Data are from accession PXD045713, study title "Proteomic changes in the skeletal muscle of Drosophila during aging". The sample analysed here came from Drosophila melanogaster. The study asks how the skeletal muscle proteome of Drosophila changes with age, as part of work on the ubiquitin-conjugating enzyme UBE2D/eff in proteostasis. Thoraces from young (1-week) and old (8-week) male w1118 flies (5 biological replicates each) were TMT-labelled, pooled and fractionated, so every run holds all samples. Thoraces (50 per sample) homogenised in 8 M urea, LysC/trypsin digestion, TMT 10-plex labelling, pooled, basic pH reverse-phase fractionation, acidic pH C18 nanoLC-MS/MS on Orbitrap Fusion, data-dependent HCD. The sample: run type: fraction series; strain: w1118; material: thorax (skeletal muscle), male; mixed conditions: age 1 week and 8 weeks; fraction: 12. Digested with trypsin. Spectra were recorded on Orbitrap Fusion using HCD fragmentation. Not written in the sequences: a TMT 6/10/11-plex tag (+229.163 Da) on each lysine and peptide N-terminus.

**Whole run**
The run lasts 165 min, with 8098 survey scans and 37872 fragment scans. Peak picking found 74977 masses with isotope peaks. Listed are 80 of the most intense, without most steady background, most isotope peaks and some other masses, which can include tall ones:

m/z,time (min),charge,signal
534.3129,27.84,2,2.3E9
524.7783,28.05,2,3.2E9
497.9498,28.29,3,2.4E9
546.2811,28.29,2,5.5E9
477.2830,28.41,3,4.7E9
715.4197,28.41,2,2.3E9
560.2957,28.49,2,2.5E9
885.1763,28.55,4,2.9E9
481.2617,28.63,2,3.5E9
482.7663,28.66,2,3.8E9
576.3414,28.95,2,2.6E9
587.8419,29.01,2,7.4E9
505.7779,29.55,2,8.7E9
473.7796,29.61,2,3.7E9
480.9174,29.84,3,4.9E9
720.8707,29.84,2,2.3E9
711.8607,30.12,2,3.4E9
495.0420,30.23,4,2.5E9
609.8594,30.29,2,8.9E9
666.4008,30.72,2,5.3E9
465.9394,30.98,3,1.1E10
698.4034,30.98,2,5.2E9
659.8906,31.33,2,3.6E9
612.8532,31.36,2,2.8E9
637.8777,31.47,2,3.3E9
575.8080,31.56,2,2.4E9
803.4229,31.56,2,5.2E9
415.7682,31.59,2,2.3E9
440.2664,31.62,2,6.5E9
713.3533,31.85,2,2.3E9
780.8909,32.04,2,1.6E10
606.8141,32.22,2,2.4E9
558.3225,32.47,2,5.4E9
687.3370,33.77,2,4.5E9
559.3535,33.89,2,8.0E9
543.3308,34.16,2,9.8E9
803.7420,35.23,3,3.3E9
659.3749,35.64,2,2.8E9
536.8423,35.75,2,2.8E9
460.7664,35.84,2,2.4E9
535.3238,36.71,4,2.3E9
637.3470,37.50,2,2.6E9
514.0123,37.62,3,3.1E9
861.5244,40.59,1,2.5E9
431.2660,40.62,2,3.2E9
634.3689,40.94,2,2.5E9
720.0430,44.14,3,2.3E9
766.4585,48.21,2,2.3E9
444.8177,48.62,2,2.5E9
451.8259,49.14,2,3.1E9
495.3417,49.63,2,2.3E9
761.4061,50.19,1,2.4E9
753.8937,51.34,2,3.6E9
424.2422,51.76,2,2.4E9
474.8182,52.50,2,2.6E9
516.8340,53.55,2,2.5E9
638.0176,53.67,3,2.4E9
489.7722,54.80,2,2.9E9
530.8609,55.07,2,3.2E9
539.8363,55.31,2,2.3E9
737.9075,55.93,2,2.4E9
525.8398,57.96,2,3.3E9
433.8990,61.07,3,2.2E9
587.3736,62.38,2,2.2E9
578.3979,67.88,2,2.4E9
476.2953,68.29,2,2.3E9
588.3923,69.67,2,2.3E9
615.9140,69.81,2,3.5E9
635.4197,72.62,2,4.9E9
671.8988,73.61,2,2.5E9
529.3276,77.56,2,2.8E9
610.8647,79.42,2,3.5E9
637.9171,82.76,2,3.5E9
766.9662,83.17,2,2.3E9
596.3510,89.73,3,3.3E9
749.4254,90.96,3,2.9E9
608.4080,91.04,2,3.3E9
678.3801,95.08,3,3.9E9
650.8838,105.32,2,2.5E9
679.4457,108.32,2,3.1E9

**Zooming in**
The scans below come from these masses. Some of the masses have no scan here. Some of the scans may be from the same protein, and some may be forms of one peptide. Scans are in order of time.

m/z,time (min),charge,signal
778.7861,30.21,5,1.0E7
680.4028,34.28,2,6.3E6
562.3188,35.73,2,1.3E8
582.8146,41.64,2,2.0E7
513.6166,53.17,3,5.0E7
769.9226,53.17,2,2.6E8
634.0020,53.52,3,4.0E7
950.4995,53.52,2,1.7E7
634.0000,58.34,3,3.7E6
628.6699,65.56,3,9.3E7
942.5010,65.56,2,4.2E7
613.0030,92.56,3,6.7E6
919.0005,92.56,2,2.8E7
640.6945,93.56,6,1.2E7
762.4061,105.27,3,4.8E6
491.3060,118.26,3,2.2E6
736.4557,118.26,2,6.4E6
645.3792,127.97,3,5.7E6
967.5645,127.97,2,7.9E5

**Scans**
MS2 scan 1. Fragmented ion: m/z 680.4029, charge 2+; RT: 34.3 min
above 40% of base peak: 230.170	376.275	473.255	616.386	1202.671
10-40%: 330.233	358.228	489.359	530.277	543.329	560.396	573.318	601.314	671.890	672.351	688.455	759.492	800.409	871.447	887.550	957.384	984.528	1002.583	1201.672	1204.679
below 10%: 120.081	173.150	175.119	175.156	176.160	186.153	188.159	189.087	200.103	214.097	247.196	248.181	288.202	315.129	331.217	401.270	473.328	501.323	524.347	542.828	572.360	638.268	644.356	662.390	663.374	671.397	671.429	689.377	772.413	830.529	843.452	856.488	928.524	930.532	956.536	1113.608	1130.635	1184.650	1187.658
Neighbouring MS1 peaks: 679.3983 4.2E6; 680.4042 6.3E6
Assignment: QDGAAQALK (99%)
Annotation: 376.275 y1, 489.359 y2, 560.396 y3, 688.455 y4, 759.492 y5, 830.529 y6, 887.550 y7, 1002.583 y8, 358.228 b1, 473.255 b2, 530.277 b3, 601.314 b4, 672.351 b5, 800.409 b6, 871.447 b7, 984.528 b8, 671.429 y4-NH3, 330.233 a1, 573.318 a4, 644.356 a5, 772.413 a6, 843.452 a7, 956.536 a8, 671.397 parent-H2O(2+), 671.890 parent-NH3(2+), 200.103 AQ internal, 315.129 DGAA internal, 230.170 tag ion

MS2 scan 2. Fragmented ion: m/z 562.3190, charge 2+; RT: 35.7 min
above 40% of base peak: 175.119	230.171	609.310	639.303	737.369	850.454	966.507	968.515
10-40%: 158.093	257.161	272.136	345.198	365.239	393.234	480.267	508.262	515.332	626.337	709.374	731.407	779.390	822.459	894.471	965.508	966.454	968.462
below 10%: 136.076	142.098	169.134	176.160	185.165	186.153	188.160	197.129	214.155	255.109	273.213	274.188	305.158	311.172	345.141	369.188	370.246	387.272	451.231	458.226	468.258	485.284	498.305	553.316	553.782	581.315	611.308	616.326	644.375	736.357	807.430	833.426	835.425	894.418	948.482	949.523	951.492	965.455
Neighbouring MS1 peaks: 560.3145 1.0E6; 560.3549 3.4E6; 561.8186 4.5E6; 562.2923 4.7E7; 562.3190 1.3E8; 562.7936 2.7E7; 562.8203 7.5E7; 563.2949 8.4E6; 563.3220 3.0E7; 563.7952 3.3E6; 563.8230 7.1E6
Assignment: YSEQLVR (99%)
Annotation: 175.119 y1, 274.188 y2, 387.272 y3, 515.332 y4, 644.375 y5, 731.407 y6, 393.234 b1, 480.267 b2, 609.310 b3, 737.369 b4, 850.454 b5, 949.523 b6, 158.093 y1-NH3, 257.161 y2-NH3, 370.246 y3-NH3, 498.305 y4-NH3, 833.426 b5-NH3, 365.239 a1, 581.315 a3, 709.374 a4, 822.459 a5, 553.316 parent-H2O(2+), 345.141 SEQ internal, 458.226 SEQL internal, 136.076 imm Y, 230.171 tag ion
Further peaks fit a co-eluting peptide: DYMPVNR/2 at m/z 562.29, with 485.284 y4, 508.262 b2, 616.326 y5, 639.303 b3, 736.357 b4, 779.390 y6, 835.425 b5

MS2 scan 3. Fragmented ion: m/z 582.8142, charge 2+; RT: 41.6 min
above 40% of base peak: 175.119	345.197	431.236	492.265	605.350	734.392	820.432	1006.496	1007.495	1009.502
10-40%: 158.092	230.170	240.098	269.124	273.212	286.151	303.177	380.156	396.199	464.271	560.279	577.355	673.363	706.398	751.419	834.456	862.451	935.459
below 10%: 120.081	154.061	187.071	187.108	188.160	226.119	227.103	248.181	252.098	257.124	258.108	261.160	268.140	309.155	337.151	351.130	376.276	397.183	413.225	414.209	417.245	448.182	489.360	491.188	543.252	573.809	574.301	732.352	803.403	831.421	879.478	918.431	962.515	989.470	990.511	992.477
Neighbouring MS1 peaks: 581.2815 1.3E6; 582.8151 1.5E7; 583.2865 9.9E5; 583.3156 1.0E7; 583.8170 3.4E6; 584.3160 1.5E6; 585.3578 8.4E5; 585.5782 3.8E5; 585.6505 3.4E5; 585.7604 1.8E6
Assignment: DFLEQQR (99%)
Annotation: 175.119 y1, 303.177 y2, 431.236 y3, 560.279 y4, 673.363 y5, 820.432 y6, 345.197 b1, 492.265 b2, 605.350 b3, 734.392 b4, 862.451 b5, 990.511 b6, 158.092 y1-NH3, 286.151 y2-NH3, 413.225 y3-H2O, 414.209 y3-NH3, 543.252 y4-NH3, 803.403 y6-NH3, 464.271 a2, 577.355 a3, 706.398 a4, 834.456 a5, 962.515 a6, 573.809 parent-H2O(2+), 574.301 parent-NH3(2+), 240.098 EQ-H2O internal, 257.124 QQ internal, 258.108 EQ internal, 261.160 FL internal, 120.081 imm F, 230.170 tag ion

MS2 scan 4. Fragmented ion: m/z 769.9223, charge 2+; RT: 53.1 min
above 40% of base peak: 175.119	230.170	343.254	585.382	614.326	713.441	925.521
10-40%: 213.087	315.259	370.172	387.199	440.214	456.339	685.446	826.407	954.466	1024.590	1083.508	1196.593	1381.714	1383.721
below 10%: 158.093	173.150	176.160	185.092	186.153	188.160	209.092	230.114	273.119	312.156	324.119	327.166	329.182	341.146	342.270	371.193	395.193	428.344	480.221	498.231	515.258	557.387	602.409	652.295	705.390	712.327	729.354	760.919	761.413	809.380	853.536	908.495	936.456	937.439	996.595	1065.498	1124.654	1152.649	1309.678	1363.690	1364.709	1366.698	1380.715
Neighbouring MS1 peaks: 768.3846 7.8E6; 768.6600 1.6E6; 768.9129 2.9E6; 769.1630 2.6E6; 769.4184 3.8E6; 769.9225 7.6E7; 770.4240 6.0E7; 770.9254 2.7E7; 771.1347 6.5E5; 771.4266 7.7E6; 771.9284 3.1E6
Assignment: LLEQPDVQPDR (99%)
Annotation: 175.119 y1, 387.199 y3, 515.258 y4, 614.326 y5, 729.354 y6, 826.407 y7, 954.466 y8, 1083.508 y9, 1196.593 y10, 343.254 b1, 456.339 b2, 585.382 b3, 713.441 b4, 925.521 b6, 1024.590 b7, 1152.649 b8, 158.093 y1-NH3, 273.119 y2-NH3, 370.172 y3-NH3, 498.231 y4-NH3, 712.327 y6-NH3, 809.380 y7-NH3, 936.456 y8-H2O, 937.439 y8-NH3, 1065.498 y9-H2O, 908.495 b6-NH3, 315.259 a1, 428.344 a2, 557.387 a3, 685.446 a4, 996.595 a7, 1124.654 a8, 760.919 parent-H2O(2+), 761.413 parent-NH3(2+), 185.092 PD-CO internal, 213.087 PD internal, 312.156 PDV internal, 341.146 QPD internal, 371.193 LEQ internal, 440.214 QPDV internal, 652.295 PDVQPD internal, 230.170 tag ion

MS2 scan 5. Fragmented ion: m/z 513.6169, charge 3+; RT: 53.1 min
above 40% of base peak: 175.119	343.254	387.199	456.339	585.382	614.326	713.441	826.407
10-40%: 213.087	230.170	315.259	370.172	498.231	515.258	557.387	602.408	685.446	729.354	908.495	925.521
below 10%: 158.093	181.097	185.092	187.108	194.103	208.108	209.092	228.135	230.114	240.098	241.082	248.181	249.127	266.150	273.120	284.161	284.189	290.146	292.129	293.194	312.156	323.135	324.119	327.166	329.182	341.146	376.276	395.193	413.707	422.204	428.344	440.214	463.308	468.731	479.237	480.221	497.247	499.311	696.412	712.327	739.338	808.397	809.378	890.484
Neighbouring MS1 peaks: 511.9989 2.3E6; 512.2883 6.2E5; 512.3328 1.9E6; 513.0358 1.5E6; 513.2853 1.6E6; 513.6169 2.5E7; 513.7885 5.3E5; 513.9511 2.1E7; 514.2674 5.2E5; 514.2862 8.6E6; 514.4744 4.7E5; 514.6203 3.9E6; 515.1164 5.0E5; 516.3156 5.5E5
Same neutral mass as scan 4, at another charge and at about the same time. Recurring here: that scan's b4, b6, y1, y3, y4, y5, y6 and y7.
Assignment: LLEQPDVQPDR (99%)
Annotation: 175.119 y1, 290.146 y2, 387.199 y3, 194.103 y3(2+), 515.258 y4, 614.326 y5, 729.354 y6, 826.407 y7, 413.707 y7(2+), 343.254 b1, 456.339 b2, 585.382 b3, 713.441 b4, 925.521 b6, 158.093 y1-NH3, 273.120 y2-NH3, 370.172 y3-NH3, 497.247 y4-H2O, 498.231 y4-NH3, 249.127 y4-H2O(2+), 712.327 y6-NH3, 808.397 y7-H2O, 809.378 y7-NH3, 468.731 y8-H2O(2+), 696.412 b4-NH3, 908.495 b6-NH3, 315.259 a1, 428.344 a2, 557.387 a3, 685.446 a4, 185.092 PD-CO internal, 213.087 PD internal, 228.135 VQ internal, 312.156 PDV internal, 341.146 QPD internal, 440.214 QPDV internal, 230.170 tag ion

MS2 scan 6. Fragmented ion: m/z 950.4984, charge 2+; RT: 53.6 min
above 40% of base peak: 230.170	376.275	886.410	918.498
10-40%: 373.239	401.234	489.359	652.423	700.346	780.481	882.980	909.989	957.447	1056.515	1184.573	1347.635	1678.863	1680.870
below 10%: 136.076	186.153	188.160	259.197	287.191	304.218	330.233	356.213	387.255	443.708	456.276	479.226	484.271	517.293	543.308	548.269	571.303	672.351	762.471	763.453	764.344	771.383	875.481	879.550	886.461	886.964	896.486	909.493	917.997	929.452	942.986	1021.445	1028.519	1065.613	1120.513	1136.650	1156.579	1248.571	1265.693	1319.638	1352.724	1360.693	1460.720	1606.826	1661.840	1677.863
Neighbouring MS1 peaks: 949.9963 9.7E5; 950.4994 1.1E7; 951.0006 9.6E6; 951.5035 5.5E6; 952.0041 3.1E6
Assignment: GNM(+15.99)SEADAVQYIK (99%)
Annotation: 376.275 y1, 489.359 y2, 652.423 y3, 780.481 y4, 879.550 y5, 1065.613 y7, 1136.650 y8, 1265.693 y9, 1352.724 y10, 287.191 b1, 401.234 b2, 548.269 b3, 764.344 b5, 1021.445 b8, 1120.513 b9, 1248.571 b10, 762.471 y4-H2O, 763.453 y4-NH3, 484.271 b3-CH4SO, 571.303 b4-CH4SO, 700.346 b5-CH4SO, 771.383 b6-CH4SO, 886.410 b7-CH4SO, 957.447 b8-CH4SO, 1056.515 b9-CH4SO, 1184.573 b10-CH4SO, 1347.635 b11-CH4SO, 1460.720 b12-CH4SO, 259.197 a1, 373.239 a2, 918.498 parent-CH4SO(2+), 136.076 imm Y, 230.170 tag ion

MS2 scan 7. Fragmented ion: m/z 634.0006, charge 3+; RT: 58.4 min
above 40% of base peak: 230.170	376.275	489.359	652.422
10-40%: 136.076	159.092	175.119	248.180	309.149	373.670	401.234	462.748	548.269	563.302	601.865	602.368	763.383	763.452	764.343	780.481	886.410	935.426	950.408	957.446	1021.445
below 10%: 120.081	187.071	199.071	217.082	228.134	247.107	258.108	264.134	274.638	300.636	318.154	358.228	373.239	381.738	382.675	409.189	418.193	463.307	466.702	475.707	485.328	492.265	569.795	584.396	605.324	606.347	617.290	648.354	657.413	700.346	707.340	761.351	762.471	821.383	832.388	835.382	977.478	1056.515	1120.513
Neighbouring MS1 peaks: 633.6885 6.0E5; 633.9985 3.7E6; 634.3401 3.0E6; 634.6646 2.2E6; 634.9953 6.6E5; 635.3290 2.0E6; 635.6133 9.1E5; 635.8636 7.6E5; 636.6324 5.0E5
Same neutral mass as scan 6, in a different charge state, but 5 min later. Shared peaks include scan 6's b3, b5, b8, b9, y1, y2, y3 and y4.
Assignment: GNM(+15.99)SEADAVQYIK (99%)
Annotation: 376.275 y1, 489.359 y2, 652.422 y3, 780.481 y4, 401.234 b2, 548.269 b3, 764.343 b5, 835.382 b6, 950.408 b7, 1021.445 b8, 1120.513 b9, 762.471 y4-H2O, 763.452 y4-NH3, 617.290 b4-H2O, 700.346 b5-CH4SO, 886.410 b7-CH4SO, 957.446 b8-CH4SO, 1056.515 b9-CH4SO, 373.239 a2, 187.071 AD internal, 199.071 SE-H2O internal, 217.082 SE internal, 228.134 VQ internal, 258.108 ADA internal, 136.076 imm Y, 230.170 tag ion

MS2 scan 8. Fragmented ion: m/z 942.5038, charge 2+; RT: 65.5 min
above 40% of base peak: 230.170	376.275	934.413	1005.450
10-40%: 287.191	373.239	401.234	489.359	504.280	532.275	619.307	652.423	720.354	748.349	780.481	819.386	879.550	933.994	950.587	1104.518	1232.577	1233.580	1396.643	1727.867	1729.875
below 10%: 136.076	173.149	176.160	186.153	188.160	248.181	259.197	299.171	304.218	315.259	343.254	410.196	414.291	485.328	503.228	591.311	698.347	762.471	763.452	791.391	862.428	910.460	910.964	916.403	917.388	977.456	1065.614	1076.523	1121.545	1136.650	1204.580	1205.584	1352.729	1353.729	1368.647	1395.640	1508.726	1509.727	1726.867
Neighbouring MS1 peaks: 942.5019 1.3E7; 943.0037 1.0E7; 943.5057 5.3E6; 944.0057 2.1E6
Relative to scan 7, the neutral mass is about 15.99 Da lighter. The peaks in common include scan 7's b2, y1, y2, y3 and y4. Moved by the same mass: that scan's b3 to 532.275, b5 to 748.349, b6 to 819.386, b7 to 934.413, b8 to 1005.450.
Assignment: GNMSEADAVQYIK (99%)
Annotation: 376.275 y1, 489.359 y2, 652.423 y3, 780.481 y4, 879.550 y5, 950.587 y6, 1065.614 y7, 1136.650 y8, 1352.729 y10, 287.191 b1, 401.234 b2, 532.275 b3, 619.307 b4, 748.349 b5, 819.386 b6, 934.413 b7, 1005.450 b8, 1104.518 b9, 1232.577 b10, 1395.640 b11, 1508.726 b12, 762.471 y4-H2O, 763.452 y4-NH3, 916.403 b7-H2O, 917.388 b7-NH3, 259.197 a1, 373.239 a2, 504.280 a3, 591.311 a4, 720.354 a5, 791.391 a6, 977.456 a8, 1076.523 a9, 1204.580 a10, 933.994 parent-NH3(2+), 299.171 AVQ internal, 136.076 imm Y, 230.170 tag ion, 1205.584 a10 M+1, 1233.580 b10 M+1, 1353.729 y10 M+1, 1396.643 b11 M+1, 1509.727 b12 M+1

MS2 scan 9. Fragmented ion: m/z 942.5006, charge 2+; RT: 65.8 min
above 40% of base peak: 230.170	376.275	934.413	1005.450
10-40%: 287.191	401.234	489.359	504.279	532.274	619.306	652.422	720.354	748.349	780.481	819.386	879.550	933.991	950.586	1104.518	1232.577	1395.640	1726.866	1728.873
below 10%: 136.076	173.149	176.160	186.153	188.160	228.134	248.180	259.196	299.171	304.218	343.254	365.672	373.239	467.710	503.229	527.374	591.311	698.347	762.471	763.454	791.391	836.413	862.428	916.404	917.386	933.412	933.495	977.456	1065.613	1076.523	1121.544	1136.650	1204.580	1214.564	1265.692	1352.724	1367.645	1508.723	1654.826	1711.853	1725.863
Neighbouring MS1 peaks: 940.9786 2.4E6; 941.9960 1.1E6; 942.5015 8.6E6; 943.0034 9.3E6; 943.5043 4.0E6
The same precursor as scan 8 and at about the same time. Shared peaks include scan 8's y2, y3, y4, y5, y6, y7, y8 and y10.
Assignment: GNMSEADAVQYIK (99%)
Annotation: 376.275 y1, 489.359 y2, 652.422 y3, 780.481 y4, 879.550 y5, 950.586 y6, 1065.613 y7, 1136.650 y8, 1265.692 y9, 1352.724 y10, 287.191 b1, 401.234 b2, 532.274 b3, 619.306 b4, 748.349 b5, 819.386 b6, 934.413 b7, 1005.450 b8, 1104.518 b9, 1232.577 b10, 1395.640 b11, 1508.723 b12, 762.471 y4-H2O, 763.454 y4-NH3, 916.404 b7-H2O, 917.386 b7-NH3, 1214.564 b10-H2O, 259.196 a1, 373.239 a2, 504.279 a3, 591.311 a4, 720.354 a5, 791.391 a6, 977.456 a8, 1076.523 a9, 1204.580 a10, 1367.645 a11, 933.495 parent-H2O(2+), 933.991 parent-NH3(2+), 228.134 VQ internal, 299.171 AVQ internal, 136.076 imm Y, 230.170 tag ion

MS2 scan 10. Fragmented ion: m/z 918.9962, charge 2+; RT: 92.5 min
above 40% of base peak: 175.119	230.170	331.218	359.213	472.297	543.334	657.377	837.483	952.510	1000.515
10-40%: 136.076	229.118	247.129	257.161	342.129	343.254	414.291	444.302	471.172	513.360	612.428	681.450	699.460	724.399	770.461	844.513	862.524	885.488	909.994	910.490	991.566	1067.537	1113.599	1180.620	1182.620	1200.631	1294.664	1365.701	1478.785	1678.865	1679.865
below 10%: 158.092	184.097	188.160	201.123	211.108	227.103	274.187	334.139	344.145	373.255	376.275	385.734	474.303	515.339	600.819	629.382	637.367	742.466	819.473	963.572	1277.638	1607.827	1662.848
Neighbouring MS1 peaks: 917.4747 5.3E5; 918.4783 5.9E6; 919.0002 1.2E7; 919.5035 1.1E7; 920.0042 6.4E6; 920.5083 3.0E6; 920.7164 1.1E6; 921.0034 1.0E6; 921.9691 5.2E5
Assignment: ELANIDDLSYTVVR (99%)
Annotation: 175.119 y1, 274.187 y2, 373.255 y3, 474.303 y4, 637.367 y5, 724.399 y6, 837.483 y7, 952.510 y8, 1067.537 y9, 1180.620 y10, 1294.664 y11, 1365.701 y12, 1478.785 y13, 359.213 b1, 472.297 b2, 543.334 b3, 657.377 b4, 770.461 b5, 885.488 b6, 1000.515 b7, 1113.599 b8, 1200.631 b9, 158.092 y1-NH3, 257.161 y2-NH3, 819.473 y7-H2O, 1277.638 y11-NH3, 1182.620 b9-H2O, 331.218 a1, 444.302 a2, 515.339 a3, 629.382 a4, 742.466 a5, 909.994 parent-H2O(2+), 910.490 parent-NH3(2+), 201.123 LS internal, 229.118 ID internal, 344.145 IDD internal, 136.076 imm Y, 230.170 tag ion

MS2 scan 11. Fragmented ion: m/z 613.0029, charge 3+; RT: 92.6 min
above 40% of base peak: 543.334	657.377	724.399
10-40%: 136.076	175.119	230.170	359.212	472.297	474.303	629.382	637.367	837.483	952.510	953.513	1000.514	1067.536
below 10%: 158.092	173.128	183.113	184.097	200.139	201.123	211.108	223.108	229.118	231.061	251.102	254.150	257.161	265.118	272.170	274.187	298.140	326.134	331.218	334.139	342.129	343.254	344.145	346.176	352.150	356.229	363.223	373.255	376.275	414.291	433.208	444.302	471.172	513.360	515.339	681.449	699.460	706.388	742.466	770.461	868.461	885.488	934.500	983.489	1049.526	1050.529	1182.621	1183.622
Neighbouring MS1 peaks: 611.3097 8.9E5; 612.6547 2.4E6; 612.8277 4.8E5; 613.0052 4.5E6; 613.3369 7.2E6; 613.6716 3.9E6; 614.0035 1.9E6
The same neutral mass as scan 10, at another charge and at about the same time. Recurring here: scan 10's y2, y3, y4, y5, y6, y7, y8 and y9.
Assignment: ELANIDDLSYTVVR (99%)
Annotation: 175.119 y1, 274.187 y2, 373.255 y3, 474.303 y4, 637.367 y5, 724.399 y6, 837.483 y7, 952.510 y8, 1067.536 y9, 359.212 b1, 472.297 b2, 543.334 b3, 657.377 b4, 770.461 b5, 885.488 b6, 1000.514 b7, 158.092 y1-NH3, 257.161 y2-NH3, 356.229 y3-NH3, 706.388 y6-H2O, 934.500 y8-H2O, 1049.526 y9-H2O, 868.461 b6-NH3, 983.489 b7-NH3, 1182.621 b9-H2O, 331.218 a1, 444.302 a2, 515.339 a3, 629.382 a4, 742.466 a5, 173.128 LS-CO internal, 183.113 LS-H2O internal, 201.123 LS internal, 223.108 SY-CO internal, 229.118 ID internal, 231.061 DD internal, 251.102 SY internal, 265.118 YT internal, 334.139 SYT-H2O internal, 344.145 IDD internal, 352.150 SYT internal, 136.076 imm Y, 230.170 tag ion, 953.513 y8 M+1, 1050.529 y9-H2O M+1, 1183.622 b9-H2O M+1

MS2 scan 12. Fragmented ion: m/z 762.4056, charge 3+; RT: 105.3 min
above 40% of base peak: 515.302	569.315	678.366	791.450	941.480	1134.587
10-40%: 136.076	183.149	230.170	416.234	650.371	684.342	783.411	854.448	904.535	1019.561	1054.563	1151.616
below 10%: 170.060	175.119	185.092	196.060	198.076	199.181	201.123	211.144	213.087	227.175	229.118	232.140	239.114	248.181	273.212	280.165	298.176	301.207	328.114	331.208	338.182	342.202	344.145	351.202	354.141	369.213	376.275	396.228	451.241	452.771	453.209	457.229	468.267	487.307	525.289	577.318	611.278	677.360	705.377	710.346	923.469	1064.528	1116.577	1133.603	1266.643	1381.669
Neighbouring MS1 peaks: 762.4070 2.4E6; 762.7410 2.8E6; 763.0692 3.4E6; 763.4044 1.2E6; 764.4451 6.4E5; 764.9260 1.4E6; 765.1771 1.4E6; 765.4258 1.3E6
Assignment: ADVYLLDDPLSAVDTHVGR (99%)
Annotation: 175.119 y1, 232.140 y2, 331.208 y3, 468.267 y4, 569.315 y5, 684.342 y6, 783.411 y7, 854.448 y8, 941.480 y9, 1054.563 y10, 1151.616 y11, 1266.643 y12, 1381.669 y13, 301.207 b1, 416.234 b2, 515.302 b3, 678.366 b4, 791.450 b5, 904.535 b6, 1019.561 b7, 1134.587 b8, 451.241 y4-NH3, 923.469 y9-H2O, 1133.603 y11-H2O, 1116.577 b8-H2O, 273.212 a1, 487.307 a3, 650.371 a4, 183.149 PL-CO internal, 185.092 DP-CO internal, 199.181 LL-CO internal, 201.123 LS internal, 211.144 PL internal, 213.087 DP internal, 227.175 LL internal, 229.118 LD internal, 239.114 TH internal, 280.165 PLS-H2O internal, 298.176 PLS internal, 328.114 DDP internal, 338.182 THV internal, 342.202 LLD internal, 344.145 LDD internal, 354.141 DTH internal, 369.213 PLSA internal, 453.209 VDTH internal, 457.229 LLDD internal, 136.076 imm Y, 230.170 tag ion

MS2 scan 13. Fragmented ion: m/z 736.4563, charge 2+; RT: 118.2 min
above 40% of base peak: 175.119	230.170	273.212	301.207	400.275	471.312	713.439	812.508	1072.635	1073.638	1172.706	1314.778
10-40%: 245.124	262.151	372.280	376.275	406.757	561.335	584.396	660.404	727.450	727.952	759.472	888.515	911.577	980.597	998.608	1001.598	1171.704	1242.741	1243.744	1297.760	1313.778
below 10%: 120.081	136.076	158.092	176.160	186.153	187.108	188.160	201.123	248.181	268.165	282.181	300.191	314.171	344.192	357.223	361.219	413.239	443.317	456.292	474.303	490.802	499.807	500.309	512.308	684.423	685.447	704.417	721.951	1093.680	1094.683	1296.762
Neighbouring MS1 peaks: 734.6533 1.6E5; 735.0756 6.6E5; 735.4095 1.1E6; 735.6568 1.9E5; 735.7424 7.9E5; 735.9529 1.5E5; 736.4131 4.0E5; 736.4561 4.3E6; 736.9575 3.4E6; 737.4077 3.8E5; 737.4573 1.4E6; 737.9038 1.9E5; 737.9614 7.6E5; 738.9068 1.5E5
Assignment: AVALEVVSLVSR (99%)
Annotation: 175.119 y1, 262.151 y2, 361.219 y3, 474.303 y4, 561.335 y5, 660.404 y6, 759.472 y7, 888.515 y8, 1001.598 y9, 1072.635 y10, 1171.704 y11, 301.207 b1, 400.275 b2, 471.312 b3, 584.396 b4, 713.439 b5, 812.508 b6, 911.577 b7, 998.608 b8, 158.092 y1-NH3, 245.124 y2-NH3, 344.192 y3-NH3, 456.292 y4-H2O, 980.597 b8-H2O, 1093.680 b9-H2O, 273.212 a1, 372.280 a2, 443.317 a3, 685.447 a5, 727.450 parent-H2O(2+), 187.108 VS internal, 201.123 SL internal, 282.181 VSL-H2O internal, 300.191 VSL internal, 314.171 ALE internal, 413.239 VALE internal, 230.170 tag ion, 1073.638 y10 M+1, 1094.683 b9-H2O M+1, 1172.706 y11 M+1

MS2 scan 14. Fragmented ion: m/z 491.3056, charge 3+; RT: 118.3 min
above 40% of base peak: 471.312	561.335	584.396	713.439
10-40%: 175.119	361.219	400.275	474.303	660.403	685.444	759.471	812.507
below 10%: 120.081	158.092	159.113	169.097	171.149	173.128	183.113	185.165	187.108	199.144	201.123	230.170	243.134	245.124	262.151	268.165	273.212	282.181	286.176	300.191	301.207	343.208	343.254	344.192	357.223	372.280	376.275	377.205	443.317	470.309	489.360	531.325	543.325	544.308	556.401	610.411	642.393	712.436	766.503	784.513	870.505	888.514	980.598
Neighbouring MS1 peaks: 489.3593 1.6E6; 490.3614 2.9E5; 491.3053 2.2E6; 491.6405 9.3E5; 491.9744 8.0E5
The same neutral mass as scan 13, in a different charge state and at about the same time. The peaks in common include scan 13's y1, y2, y3, y4, y5, y6, y7 and y8.
Assignment: AVALEVVSLVSR (99%)
Annotation: 175.119 y1, 262.151 y2, 361.219 y3, 474.303 y4, 561.335 y5, 660.403 y6, 759.471 y7, 888.514 y8, 301.207 b1, 400.275 b2, 471.312 b3, 584.396 b4, 713.439 b5, 812.507 b6, 158.092 y1-NH3, 245.124 y2-NH3, 343.208 y3-H2O, 344.192 y3-NH3, 543.325 y5-H2O, 544.308 y5-NH3, 642.393 y6-H2O, 870.505 y8-H2O, 980.598 b8-H2O, 273.212 a1, 372.280 a2, 443.317 a3, 556.401 a4, 685.444 a5, 784.513 a6, 159.113 VS-CO internal, 169.097 VS-H2O internal, 171.149 VV-CO internal, 173.128 SL-CO internal, 183.113 SL-H2O internal, 187.108 VS internal, 199.144 VV internal, 201.123 SL internal, 243.134 LE internal, 268.165 VVS-H2O internal, 282.181 VSL-H2O internal, 286.176 VVS internal, 300.191 VSL internal, 230.170 tag ion

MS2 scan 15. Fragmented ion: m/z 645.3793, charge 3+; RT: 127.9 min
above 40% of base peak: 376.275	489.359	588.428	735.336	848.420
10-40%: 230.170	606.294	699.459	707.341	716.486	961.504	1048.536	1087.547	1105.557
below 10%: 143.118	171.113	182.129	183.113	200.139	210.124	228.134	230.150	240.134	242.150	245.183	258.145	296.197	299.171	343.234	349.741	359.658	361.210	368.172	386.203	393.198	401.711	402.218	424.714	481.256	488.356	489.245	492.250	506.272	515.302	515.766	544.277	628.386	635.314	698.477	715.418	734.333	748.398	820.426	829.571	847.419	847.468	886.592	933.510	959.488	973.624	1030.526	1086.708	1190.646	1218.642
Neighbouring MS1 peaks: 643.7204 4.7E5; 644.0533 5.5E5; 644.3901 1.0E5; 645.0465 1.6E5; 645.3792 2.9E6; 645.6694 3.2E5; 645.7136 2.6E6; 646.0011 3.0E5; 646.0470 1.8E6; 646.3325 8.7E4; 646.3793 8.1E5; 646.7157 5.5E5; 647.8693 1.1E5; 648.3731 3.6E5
Assignment: MMNEIISGIQVIK (99%)
Annotation: 376.275 y1, 489.359 y2, 245.183 y2(2+), 588.428 y3, 716.486 y4, 829.571 y5, 886.592 y6, 973.624 y7, 1086.708 y8, 361.210 b1, 492.250 b2, 606.294 b3, 735.336 b4, 848.420 b5, 961.504 b6, 1048.536 b7, 1105.557 b8, 1218.642 b9, 698.477 y4-H2O, 699.459 y4-NH3, 1030.526 b7-H2O, 1087.547 b8-H2O, 707.341 a4, 820.426 a5, 933.510 a6, 1190.646 a9, 143.118 GI-CO internal, 171.113 GI internal, 200.139 QV-CO internal, 228.134 QV internal, 240.134 ISG-H2O internal, 242.150 IQ internal, 258.145 ISG internal, 299.171 GIQ internal, 386.203 SGIQ internal, 230.170 tag ion

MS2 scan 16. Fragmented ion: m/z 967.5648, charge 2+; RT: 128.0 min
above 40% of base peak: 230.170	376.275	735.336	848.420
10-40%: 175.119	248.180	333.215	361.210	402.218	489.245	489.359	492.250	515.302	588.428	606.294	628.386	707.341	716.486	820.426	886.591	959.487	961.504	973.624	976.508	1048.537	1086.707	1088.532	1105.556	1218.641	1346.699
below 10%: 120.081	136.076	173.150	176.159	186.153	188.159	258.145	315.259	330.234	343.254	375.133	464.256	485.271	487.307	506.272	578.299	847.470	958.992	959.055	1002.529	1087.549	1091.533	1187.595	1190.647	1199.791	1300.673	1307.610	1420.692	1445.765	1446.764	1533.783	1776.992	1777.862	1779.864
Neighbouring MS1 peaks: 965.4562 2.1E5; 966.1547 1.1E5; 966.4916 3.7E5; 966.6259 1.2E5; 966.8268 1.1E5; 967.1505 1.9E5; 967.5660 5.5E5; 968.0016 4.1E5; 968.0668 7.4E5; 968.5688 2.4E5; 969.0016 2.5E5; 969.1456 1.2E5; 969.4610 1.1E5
The same neutral mass as scan 15, at another charge and at about the same time. Recurring here: scan 15's b9, y1, y2, y3, y4, y6, y7 and y8.
Assignment: MMNEIISGIQVIK (99%)
Annotation: 376.275 y1, 489.359 y2, 588.428 y3, 716.486 y4, 886.591 y6, 973.624 y7, 1086.707 y8, 1199.791 y9, 361.210 b1, 492.250 b2, 606.294 b3, 735.336 b4, 848.420 b5, 961.504 b6, 1048.537 b7, 1105.556 b8, 1218.641 b9, 1346.699 b10, 1445.765 b11, 1087.549 b8-H2O, 1088.532 b8-NH3, 333.215 a1, 464.256 a2, 578.299 a3, 707.341 a4, 820.426 a5, 1190.647 a9, 959.055 parent-NH3(2+), 258.145 ISG internal, 375.133 MNE internal, 230.170 tag ion, 1446.764 b11 M+1

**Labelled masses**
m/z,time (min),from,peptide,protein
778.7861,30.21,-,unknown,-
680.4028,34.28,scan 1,QDGAAQALK,Rme-8
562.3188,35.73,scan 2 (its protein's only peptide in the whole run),YSEQLVR,Egm (rests on one peptide)
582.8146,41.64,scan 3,DFLEQQR,Rme-8
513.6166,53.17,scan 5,LLEQPDVQPDR,Cpr
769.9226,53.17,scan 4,LLEQPDVQPDR,Cpr
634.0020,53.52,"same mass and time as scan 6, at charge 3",GNM(+15.99)SEADAVQYIK,Cpr
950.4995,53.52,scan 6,GNM(+15.99)SEADAVQYIK,Cpr
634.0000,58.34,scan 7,GNM(+15.99)SEADAVQYIK,Cpr
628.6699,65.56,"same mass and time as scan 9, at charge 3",GNMSEADAVQYIK,Cpr
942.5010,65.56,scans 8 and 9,GNMSEADAVQYIK,Cpr
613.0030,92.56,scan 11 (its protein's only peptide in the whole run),ELANIDDLSYTVVR,LD23561p (Q9VCF8) (rests on one peptide)
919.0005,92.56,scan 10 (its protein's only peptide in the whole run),ELANIDDLSYTVVR,LD23561p (Q9VCF8) (rests on one peptide)
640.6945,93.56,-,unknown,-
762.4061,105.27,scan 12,ADVYLLDDPLSAVDTHVGR,a variant or close relative of Mrp5
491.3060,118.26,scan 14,AVALEVVSLVSR,Rme-8
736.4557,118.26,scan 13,AVALEVVSLVSR,Rme-8
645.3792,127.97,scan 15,MMNEIISGIQVIK,Mrp5
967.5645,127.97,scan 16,MMNEIISGIQVIK,Mrp5

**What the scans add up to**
- Scans 1, 3, 13 and 14: 3 peptides of Receptor mediated endocytosis 8, isoform A (Rme-8, A1Z7S0). These scans cover residues 724-732, 1746-1752 and 1959-1970 of its 2408 residues.
- Scans 4, 5, 6, 7, 8 and 9: 2 peptides of NADPH--cytochrome P450 reductase (Cpr, Q27597). These scans cover residues 251-261 and 653-665 of its 679 residues.
- Scans 12, 15 and 16: 2 peptides of Multidrug resistance protein 5, isoform E (Mrp5, A0A0B4KGI0) or of its close relatives.